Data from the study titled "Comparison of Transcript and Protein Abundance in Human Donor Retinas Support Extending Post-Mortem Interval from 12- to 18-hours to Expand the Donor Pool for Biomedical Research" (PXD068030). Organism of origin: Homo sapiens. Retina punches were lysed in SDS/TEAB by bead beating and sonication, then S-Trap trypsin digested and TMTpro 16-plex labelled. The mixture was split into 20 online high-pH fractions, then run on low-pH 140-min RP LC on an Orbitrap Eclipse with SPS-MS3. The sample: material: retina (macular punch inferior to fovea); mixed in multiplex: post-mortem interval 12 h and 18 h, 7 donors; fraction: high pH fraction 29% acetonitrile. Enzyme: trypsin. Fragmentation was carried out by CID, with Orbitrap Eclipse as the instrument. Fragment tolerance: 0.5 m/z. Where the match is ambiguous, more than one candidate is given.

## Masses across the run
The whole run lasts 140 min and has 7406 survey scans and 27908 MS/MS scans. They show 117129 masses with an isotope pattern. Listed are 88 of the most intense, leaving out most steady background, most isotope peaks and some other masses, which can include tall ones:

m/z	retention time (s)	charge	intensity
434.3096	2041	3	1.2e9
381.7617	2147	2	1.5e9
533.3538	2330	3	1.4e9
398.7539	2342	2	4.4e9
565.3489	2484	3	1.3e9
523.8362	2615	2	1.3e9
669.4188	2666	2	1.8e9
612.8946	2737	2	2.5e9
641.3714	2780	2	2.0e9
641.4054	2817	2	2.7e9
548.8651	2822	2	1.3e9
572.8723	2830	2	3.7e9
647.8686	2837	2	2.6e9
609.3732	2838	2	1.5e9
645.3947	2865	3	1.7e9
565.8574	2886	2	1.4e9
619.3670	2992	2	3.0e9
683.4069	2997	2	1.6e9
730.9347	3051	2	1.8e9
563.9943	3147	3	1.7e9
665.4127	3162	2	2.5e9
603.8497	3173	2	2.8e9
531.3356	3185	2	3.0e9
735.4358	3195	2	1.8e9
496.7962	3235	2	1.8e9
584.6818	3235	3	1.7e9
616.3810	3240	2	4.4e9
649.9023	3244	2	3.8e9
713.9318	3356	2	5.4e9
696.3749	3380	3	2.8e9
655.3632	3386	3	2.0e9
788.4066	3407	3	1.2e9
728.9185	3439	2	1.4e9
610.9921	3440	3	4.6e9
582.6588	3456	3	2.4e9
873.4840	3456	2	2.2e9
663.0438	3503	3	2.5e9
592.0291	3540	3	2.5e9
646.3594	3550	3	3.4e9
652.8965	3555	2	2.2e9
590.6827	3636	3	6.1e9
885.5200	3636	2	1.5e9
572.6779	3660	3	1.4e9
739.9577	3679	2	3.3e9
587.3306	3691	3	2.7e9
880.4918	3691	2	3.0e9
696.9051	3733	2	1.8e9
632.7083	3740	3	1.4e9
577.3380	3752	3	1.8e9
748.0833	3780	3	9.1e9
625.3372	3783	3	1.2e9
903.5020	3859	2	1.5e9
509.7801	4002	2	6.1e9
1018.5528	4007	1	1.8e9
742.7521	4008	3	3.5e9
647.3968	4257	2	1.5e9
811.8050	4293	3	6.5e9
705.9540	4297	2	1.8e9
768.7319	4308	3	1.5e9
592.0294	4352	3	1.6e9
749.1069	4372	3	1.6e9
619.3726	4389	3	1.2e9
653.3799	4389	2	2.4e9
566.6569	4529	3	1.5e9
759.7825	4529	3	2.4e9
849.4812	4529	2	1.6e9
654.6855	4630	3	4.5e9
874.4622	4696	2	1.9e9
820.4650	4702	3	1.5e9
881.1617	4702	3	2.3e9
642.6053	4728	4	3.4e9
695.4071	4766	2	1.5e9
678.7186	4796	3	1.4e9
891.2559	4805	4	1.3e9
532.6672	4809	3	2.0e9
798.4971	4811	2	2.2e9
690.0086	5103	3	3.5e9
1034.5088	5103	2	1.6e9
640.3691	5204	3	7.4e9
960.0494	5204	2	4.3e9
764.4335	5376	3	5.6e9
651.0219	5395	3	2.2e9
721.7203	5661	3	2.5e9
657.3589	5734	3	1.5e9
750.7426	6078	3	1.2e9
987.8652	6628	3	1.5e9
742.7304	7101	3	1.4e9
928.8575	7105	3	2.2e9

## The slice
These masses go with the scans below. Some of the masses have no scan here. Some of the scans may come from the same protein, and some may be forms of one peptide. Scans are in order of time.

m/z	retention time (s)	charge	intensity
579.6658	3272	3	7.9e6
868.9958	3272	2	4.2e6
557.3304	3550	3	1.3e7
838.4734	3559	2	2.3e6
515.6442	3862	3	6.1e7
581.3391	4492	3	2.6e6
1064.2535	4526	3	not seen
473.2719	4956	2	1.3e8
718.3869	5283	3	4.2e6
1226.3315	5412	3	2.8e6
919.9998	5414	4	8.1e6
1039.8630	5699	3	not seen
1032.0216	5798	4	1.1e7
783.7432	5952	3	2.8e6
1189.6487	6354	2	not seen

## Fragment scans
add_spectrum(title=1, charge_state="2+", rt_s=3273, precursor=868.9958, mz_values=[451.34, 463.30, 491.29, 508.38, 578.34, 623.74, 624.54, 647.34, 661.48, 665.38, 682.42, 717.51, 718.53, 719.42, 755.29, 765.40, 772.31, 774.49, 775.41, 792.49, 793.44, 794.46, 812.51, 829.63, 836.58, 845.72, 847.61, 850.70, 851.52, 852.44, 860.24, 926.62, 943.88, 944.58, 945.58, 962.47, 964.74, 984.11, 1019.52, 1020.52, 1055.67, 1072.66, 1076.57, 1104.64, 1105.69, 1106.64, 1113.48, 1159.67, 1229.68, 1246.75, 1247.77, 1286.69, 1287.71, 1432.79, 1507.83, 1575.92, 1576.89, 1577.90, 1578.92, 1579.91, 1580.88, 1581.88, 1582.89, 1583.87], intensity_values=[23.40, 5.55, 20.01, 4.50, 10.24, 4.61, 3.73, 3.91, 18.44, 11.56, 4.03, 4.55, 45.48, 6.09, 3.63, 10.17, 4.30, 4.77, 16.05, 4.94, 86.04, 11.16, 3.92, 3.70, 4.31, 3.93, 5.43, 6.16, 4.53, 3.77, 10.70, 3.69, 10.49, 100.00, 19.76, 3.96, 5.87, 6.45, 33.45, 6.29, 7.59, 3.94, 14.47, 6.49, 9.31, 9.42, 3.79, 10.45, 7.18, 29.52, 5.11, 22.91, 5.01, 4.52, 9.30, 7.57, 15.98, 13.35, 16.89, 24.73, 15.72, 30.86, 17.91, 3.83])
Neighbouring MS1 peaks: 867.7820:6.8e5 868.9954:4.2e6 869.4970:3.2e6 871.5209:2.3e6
Marked peaks: 451.34 y1 +K(tmtpro); 661.48 y3 +PL; 718.53 y4 +G; 847.61 y5 +E; 944.58 y6 +P; 1072.66 y7 +Q; 1159.67 y8 +S; 1246.75 y9 +S; 491.29 b1 +(tmtpro)-W; 578.34 b2 +S; 665.38 b3 +S; 793.44 b4 +Q; 1019.52 b6 +PE; 1076.57 b7 +G; 1286.69 b9 +PL; 829.63 y5-H2O; 926.62 y6-H2O; 1055.67 y7-NH3; 1229.68 y9-NH3; 647.34 b3-H2O; 775.41 b4-H2O; 463.30 a1; 765.40 a4; 860.24 precursor-H2O^2; 719.42 y4 13C; 794.46 b4 13C; 945.58 y6 13C; 1020.52 b6 13C; 1247.77 y9 13C; 1287.71 b9 13C
Sequences that fit:
  (tmtpro)-WSSQPEGPLK(tmtpro) - high, 99%

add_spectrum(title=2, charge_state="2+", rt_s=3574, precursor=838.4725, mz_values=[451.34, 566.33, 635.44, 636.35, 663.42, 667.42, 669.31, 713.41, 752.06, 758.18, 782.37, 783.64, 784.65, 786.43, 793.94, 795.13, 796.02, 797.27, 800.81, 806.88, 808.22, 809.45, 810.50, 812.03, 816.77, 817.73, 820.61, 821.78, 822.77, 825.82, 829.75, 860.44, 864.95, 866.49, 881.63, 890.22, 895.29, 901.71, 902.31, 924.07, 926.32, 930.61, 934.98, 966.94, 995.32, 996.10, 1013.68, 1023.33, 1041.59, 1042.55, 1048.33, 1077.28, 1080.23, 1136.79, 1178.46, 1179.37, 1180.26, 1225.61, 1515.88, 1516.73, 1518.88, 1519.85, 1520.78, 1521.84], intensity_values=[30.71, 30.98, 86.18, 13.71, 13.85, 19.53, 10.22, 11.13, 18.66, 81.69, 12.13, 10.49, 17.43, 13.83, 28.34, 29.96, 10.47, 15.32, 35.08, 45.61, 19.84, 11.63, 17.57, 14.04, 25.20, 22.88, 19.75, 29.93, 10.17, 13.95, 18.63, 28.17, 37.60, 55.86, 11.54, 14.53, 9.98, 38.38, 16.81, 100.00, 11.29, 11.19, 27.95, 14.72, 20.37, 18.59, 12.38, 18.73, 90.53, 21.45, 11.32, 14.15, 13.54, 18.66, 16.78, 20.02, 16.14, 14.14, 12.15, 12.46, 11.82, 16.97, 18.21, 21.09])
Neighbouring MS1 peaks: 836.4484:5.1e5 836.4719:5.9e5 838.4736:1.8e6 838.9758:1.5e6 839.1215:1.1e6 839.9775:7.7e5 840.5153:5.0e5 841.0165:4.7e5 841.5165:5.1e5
Marked peaks: 451.34 y1 +K(tmtpro); 635.44 y3 +AI; 782.37 y4 +F; 1041.59 b6; 1225.61 b8 +AI; 829.75 precursor-H2O^2; 636.35 y3 13C
Sequences that fit:
  (tmtpro)-NTNEMFAIK(tmtpro) - fairly high, 90%

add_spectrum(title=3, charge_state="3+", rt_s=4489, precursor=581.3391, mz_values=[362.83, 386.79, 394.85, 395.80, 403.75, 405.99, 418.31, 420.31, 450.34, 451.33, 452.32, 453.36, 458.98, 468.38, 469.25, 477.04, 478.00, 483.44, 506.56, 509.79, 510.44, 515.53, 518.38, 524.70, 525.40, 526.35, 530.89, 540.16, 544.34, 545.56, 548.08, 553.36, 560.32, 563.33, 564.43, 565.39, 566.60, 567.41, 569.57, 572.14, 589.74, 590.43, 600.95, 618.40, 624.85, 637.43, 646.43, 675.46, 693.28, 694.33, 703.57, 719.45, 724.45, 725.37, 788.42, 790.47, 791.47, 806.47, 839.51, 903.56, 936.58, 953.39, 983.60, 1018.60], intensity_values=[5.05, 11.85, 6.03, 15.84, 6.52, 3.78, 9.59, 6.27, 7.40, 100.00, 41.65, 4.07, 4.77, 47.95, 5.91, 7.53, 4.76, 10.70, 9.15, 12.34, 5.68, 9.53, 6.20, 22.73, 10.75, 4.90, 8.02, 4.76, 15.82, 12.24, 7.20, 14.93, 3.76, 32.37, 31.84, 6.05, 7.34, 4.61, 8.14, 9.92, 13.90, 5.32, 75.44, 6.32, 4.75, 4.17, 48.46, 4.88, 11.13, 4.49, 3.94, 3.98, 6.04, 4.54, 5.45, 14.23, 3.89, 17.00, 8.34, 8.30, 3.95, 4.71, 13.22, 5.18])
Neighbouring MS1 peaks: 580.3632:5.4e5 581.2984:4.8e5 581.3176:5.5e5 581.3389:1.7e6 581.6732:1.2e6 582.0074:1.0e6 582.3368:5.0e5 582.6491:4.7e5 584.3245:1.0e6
Marked peaks: 451.33 y1 +K(tmtpro); 724.45 y3 +C(cam)L; 839.51 y4 +D; 477.04 y5^2 +L; 618.40 b3 +(tmtpro)-AIE; 719.45 b4 +T; 790.47 b5 +A; 395.80 b5^2; 903.56 b6 +L; 1018.60 b7 +D; 509.79 b7^2; 589.74 b8^2 +C(cam); 646.43 b9^2 +L; 386.79 b5-H2O^2; 791.47 b5 13C
Sequences that fit:
  (tmtpro)-AIETALDC(cam)LK(tmtpro) - high, 99%

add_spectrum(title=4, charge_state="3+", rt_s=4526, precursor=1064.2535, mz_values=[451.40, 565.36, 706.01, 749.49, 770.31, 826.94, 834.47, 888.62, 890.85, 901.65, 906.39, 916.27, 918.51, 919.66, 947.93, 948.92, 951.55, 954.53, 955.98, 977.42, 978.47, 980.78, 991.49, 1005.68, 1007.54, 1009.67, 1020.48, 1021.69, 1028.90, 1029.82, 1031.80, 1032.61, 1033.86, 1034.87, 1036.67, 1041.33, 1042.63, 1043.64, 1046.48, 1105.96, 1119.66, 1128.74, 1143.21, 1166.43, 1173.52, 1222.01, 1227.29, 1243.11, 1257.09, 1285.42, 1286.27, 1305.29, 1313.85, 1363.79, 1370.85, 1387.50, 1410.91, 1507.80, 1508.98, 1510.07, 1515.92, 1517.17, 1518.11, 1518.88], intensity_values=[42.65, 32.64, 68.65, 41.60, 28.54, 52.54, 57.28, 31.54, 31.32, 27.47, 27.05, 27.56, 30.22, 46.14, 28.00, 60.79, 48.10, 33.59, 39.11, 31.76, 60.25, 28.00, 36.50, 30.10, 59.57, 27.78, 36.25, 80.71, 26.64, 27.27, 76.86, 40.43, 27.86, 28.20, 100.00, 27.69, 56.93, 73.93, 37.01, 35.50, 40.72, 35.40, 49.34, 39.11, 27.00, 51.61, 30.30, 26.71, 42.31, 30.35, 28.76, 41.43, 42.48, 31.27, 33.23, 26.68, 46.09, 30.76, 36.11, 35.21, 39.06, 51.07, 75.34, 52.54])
Marked peaks: 451.40 y1 +K(tmtpro); 565.36 y2 +N; 1036.67 y6; 1410.91 y10; 826.94 y12^2 +QI; 948.92 y14^2 +DE; 1222.01 y16^2 +NK(tmtpro); 1387.50 y19^2 +SED; 749.49 b4; 770.31 b8^2; 834.47 b9^2 +Q; 919.66 b11^2 +IG; 947.93 b12^2 +G; 1021.69 b13^2 +F; 1128.74 b15^2 +LT; 1257.09 b17^2 +EQ; 1313.85 b18^2 +L; 1370.85 b19^2 +N; 706.01 y10^2 or b7^2
Sequences that fit:
  (tmtpro)-ISEDNK(tmtpro)DEQIGGFLTEQLNK(tmtpro) - high, 99%

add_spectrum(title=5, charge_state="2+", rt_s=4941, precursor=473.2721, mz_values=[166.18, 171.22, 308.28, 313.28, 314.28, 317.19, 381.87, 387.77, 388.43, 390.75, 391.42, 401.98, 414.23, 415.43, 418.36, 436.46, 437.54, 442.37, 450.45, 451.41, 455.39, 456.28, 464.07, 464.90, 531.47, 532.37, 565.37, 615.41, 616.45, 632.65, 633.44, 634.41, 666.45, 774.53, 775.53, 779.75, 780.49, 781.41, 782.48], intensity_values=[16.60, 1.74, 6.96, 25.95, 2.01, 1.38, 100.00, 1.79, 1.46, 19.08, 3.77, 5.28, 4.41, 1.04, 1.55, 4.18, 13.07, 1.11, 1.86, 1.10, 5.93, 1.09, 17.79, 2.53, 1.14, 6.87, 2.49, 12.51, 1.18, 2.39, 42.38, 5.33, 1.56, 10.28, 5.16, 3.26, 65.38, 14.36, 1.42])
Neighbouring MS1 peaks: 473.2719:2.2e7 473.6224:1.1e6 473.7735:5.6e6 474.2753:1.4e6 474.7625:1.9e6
Marked peaks: no ion series assigned
Sequences that fit: unknown

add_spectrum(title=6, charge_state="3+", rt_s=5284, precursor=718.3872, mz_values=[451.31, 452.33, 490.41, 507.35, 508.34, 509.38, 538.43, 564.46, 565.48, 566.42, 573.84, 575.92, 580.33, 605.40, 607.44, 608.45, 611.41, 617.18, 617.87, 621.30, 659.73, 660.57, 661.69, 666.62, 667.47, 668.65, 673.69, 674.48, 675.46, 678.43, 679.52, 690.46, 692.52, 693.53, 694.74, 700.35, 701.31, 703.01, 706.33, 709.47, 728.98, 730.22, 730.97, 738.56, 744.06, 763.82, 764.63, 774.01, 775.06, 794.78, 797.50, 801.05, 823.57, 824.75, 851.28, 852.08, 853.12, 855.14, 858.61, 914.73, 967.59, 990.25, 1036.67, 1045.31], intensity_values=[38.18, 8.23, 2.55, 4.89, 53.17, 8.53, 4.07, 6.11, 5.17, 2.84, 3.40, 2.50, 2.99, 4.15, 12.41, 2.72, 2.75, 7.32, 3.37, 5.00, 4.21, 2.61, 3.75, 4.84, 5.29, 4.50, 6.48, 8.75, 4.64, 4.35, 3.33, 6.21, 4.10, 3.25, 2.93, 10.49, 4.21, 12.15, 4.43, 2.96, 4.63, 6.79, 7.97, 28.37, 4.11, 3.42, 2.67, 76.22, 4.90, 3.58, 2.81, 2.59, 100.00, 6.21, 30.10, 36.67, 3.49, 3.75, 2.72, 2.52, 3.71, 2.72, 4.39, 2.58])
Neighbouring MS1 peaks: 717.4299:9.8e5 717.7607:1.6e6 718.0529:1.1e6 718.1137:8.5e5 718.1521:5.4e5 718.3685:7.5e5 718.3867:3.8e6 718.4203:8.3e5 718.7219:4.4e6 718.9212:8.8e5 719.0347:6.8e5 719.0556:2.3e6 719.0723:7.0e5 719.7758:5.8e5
Marked peaks: 451.31 y1 +K(tmtpro); 508.34 y2 +G; 607.44 y3 +V; 678.43 y4 +A; 703.01 b8^2; 738.56 b9^2 +A; 774.01 b10^2 +A; 823.57 b11^2 +V; 852.08 b12^2 +G; 452.33 y1 13C; 509.38 y2 13C; 608.45 y3 13C
Sequences that fit:
  (tmtpro)-YEELEC(cam)LYAAVGK(tmtpro) - fairly high, 90%

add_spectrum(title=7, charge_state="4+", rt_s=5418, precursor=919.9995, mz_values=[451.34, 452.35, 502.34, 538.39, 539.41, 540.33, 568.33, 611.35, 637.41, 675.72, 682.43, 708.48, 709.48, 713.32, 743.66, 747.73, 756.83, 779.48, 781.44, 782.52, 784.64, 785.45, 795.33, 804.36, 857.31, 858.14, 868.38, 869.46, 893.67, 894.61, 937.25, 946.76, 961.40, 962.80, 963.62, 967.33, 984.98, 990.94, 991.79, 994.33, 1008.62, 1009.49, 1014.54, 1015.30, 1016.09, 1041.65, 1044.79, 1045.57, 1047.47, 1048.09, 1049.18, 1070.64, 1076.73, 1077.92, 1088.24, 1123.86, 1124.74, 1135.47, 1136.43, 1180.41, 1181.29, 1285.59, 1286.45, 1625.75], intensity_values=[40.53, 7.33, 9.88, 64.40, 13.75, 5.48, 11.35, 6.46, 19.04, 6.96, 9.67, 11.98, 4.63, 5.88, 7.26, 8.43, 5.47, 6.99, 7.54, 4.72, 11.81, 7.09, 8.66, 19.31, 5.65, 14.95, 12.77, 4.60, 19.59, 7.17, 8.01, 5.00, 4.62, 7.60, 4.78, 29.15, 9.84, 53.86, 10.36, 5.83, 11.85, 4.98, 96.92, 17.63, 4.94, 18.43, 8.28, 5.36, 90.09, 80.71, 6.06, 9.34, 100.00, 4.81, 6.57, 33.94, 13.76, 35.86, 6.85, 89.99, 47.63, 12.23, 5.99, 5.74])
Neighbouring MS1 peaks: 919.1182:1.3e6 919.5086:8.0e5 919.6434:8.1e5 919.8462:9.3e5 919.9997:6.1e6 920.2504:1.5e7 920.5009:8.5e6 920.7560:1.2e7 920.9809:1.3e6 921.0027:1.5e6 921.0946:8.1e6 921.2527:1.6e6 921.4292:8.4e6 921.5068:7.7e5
Marked peaks: 451.34 y1 +K(tmtpro); 538.39 y2 +S; 637.41 y3 +V; 708.48 y4 +A; 779.48 y5 +A; 611.35 y9^2; 946.76 y16^2; 784.64 b11^2; 858.14 b12^2 +F; 893.67 b13^2 +A; 937.25 b14^2 +S; 994.33 b15^2 +N; 1044.79 b16^2 +T; 1088.24 b17^2 +S; 1123.86 b18^2 +A; 1180.41 b19^2 +L; 1285.59 b21^2 +PI; 984.98 b15-H2O^2; 452.35 y1 13C; 539.41 y2 13C; 709.48 y4 13C
Sequences that fit:
  (tmtpro)-EVEAVIPDHC(cam)IFASNTSALPISEIAAVSK(tmtpro) - high, 99%

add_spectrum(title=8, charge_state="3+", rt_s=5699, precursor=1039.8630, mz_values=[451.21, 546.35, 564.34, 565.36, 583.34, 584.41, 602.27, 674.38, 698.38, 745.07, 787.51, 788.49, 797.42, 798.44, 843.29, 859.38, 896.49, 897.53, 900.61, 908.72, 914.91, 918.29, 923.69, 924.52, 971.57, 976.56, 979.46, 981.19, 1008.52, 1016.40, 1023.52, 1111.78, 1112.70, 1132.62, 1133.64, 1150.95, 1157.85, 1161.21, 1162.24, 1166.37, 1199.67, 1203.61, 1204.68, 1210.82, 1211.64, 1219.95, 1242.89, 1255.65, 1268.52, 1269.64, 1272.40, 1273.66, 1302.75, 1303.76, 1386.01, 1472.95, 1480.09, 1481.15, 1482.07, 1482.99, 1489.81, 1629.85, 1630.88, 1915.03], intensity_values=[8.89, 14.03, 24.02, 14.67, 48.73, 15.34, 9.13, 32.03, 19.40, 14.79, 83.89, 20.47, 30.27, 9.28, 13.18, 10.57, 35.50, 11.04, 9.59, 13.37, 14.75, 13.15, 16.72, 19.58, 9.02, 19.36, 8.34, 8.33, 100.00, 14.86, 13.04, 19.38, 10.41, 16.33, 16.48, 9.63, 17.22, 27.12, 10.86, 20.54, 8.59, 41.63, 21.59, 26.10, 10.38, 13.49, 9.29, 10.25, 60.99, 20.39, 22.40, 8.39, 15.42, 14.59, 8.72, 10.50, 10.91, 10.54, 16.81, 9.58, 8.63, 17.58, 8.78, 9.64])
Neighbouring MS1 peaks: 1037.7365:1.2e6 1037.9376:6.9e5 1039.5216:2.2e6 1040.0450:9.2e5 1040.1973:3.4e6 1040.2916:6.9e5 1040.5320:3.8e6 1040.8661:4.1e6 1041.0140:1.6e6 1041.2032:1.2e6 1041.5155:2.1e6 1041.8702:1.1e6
Marked peaks: 583.34 y4; 698.38 y5 +D; 797.42 y6 +V; 896.49 y7 +V; 1132.62 y9 +VH; 1203.61 y10 +A; 1302.75 y11 +V; 745.07 y12^2 +W; 859.38 y14^2 +ND; 923.69 y15^2 +Q; 981.19 y16^2 +D; 1166.37 y20^2; 546.35 b3 +(tmtpro)-AAV; 674.38 b4 +Q; 787.51 b5 +L; 971.57 b7 +PS; 1629.85 b13; 908.72 b14^2 +W; 1915.03 b15 +V; 1111.78 b18^2 +AVH; 1161.21 b19^2 +V; 1210.82 b20^2 +V; 1268.52 b21^2 +D; 1255.65 b10-NH3; 584.41 y4 13C; 788.49 b5 13C; 798.44 y6 13C; 897.53 y7 13C; 1204.68 y10 13C; 1303.76 y11 13C; 1630.88 b13 13C
Sequences that fit:
  (tmtpro)-AAVQLPSGEDQNDWVAVHVVDFFNR - high, 99%

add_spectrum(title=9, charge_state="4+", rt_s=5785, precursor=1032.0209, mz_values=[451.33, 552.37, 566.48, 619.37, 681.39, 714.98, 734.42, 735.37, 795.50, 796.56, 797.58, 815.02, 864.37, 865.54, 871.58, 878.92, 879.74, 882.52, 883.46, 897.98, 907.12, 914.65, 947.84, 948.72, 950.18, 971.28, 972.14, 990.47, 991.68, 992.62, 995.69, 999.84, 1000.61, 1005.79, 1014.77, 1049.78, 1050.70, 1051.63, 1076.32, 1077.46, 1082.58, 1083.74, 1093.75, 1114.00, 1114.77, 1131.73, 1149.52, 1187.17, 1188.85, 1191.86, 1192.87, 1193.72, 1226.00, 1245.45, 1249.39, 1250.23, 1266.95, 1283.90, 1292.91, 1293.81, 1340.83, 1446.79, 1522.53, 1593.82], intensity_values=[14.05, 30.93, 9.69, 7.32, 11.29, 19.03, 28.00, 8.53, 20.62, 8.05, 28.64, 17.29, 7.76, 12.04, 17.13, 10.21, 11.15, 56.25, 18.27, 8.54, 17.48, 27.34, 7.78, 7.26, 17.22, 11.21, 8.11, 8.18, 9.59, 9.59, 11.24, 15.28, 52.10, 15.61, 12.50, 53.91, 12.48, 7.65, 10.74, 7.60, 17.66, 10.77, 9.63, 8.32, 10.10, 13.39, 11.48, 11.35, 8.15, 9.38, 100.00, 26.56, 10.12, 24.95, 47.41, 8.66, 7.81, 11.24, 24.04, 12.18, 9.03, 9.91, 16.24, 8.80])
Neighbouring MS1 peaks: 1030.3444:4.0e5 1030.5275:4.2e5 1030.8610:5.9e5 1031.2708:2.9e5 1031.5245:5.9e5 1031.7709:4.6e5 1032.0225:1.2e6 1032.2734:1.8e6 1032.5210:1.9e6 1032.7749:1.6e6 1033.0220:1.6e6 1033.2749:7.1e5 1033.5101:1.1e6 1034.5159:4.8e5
Marked peaks: 451.33 y1 +K(tmtpro); 552.37 y2 +T; 681.39 y3 +E; 795.50 y4 +N; 882.52 y5 +S; 995.69 y6 +I; 1082.58 y7 +S; 815.02 y12^2; 871.58 y13^2 +L; 907.12 y14^2 +A; 1014.77 y16^2 +SQ; 1114.00 y18^2 +QA; 1149.52 y19^2 +A; 1266.95 y21^2 +YA; 619.37 b3 +(tmtpro)-SNL; 734.42 b4 +D; 1131.73 b8; 1446.79 b11 +DSL; 1593.82 b12 +F; 1049.78 b17^2; 1192.87 b20^2 +SQA; 1249.39 b21^2 +L; 1292.91 b22^2 +S; 1522.53 b26^2; 864.37 y5-H2O; 1283.90 b22-H2O^2; 735.37 b4 13C; 796.56 y4 13C; 883.46 y5 13C; 1083.74 y7 13C
Sequences that fit:
  (tmtpro)-SNLDPSNVDSLFYAAQASQALSGC(cam)EISISNETK(tmtpro) - high, 99%

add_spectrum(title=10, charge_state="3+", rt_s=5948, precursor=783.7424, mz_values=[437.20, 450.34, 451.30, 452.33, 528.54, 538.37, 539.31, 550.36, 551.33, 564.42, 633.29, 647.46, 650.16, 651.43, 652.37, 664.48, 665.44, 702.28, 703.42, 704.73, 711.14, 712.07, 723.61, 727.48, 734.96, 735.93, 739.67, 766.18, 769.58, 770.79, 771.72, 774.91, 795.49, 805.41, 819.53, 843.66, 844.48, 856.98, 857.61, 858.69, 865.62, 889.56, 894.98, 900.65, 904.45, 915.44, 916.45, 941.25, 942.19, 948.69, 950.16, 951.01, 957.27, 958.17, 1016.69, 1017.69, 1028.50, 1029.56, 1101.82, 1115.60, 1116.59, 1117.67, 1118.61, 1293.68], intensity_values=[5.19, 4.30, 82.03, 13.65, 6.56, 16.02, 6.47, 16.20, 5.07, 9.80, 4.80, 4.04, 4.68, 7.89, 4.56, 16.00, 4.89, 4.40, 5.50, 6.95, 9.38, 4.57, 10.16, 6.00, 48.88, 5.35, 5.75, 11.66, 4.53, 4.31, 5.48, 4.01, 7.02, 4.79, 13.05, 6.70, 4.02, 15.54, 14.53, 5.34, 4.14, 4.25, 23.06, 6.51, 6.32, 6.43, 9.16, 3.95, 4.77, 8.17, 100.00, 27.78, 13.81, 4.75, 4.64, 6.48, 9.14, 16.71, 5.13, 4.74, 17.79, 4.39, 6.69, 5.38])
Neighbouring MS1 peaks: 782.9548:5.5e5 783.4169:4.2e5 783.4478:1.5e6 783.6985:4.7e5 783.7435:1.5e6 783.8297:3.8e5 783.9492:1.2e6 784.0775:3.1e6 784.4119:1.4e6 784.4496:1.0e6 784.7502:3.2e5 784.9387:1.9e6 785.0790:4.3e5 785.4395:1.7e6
Marked peaks: 451.30 y1 +K(tmtpro); 550.36 y2 +V; 664.48 y3 +N; 795.49 y4 +M; 723.61 y9^2; 957.27 y14^2; 437.20 b4; 633.29 b6 +PV; 805.41 b8 +GD; 904.45 b9 +V; 1293.68 b12 +FEL; 950.16 b17^2; 452.33 y1 13C; 551.33 y2 13C; 665.44 y3 13C
Sequences that fit:
  TSFTPVGDVFELNFMNVK(tmtpro) - high, 99%

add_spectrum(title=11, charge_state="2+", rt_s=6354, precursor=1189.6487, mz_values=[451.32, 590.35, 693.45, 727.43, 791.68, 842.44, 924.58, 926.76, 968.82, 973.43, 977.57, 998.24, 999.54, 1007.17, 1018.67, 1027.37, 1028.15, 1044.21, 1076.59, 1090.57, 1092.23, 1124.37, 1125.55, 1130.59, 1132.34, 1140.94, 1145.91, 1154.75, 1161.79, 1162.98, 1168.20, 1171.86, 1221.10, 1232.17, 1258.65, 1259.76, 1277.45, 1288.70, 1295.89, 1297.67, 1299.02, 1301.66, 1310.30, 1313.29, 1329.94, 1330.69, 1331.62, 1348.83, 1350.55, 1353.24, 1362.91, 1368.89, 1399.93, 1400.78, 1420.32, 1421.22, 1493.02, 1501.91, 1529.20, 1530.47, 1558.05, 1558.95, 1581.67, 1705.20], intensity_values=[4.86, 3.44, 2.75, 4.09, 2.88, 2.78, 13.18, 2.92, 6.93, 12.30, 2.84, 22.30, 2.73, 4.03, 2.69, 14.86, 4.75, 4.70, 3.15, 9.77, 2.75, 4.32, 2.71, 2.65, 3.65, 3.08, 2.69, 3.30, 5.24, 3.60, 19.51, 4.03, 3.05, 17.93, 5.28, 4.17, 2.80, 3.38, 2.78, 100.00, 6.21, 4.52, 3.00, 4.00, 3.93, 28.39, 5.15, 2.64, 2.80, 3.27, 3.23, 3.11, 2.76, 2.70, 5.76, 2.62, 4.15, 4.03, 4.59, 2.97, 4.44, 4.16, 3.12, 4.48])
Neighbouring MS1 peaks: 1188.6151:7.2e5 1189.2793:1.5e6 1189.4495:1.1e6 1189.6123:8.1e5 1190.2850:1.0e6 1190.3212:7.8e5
Marked peaks: no ion series assigned
Sequences that fit: unidentified

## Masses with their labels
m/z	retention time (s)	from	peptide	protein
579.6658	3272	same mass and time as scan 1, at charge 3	(tmtpro)-WSSQPEGPLK(tmtpro)	AHNAK2
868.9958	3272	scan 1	(tmtpro)-WSSQPEGPLK(tmtpro)	AHNAK2
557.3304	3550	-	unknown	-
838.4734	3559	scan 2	(tmtpro)-NTNEMFAIK(tmtpro)	PKN2
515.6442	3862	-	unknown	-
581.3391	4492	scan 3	(tmtpro)-AIETALDC(cam)LK(tmtpro)	TRRAP
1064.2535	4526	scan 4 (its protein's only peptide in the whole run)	(tmtpro)-ISEDNK(tmtpro)DEQIGGFLTEQLNK(tmtpro)	ICA1L (rests on one peptide)
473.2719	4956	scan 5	unknown	-
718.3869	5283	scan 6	(tmtpro)-YEELEC(cam)LYAAVGK(tmtpro)	TRRAP
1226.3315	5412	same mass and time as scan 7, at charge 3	(tmtpro)-EVEAVIPDHC(cam)IFASNTSALPISEIAAVSK(tmtpro)	HADHA
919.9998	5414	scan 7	(tmtpro)-EVEAVIPDHC(cam)IFASNTSALPISEIAAVSK(tmtpro)	HADHA
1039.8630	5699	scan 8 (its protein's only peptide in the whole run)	(tmtpro)-AAVQLPSGEDQNDWVAVHVVDFFNR	MOB3B (rests on one peptide)
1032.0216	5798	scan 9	(tmtpro)-SNLDPSNVDSLFYAAQASQALSGC(cam)EISISNETK(tmtpro)	RPN2
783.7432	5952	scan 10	TSFTPVGDVFELNFMNVK(tmtpro)	RPN2
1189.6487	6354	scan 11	unknown	-

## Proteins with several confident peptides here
- Scans 3 and 6: 2 peptides of Transformation/transcription domain-associated protein (TRRAP, Q9Y4A5). These scans cover residues 942-951 and 2236-2248 of its 3859 residues.
- Scans 9 and 10: 2 peptides of Dolichyl-diphosphooligosaccharide--protein glycosyltransferase subunit 2 (RPN2, P04844). These scans cover residues 77-109 and 323-340 of its 631 residues.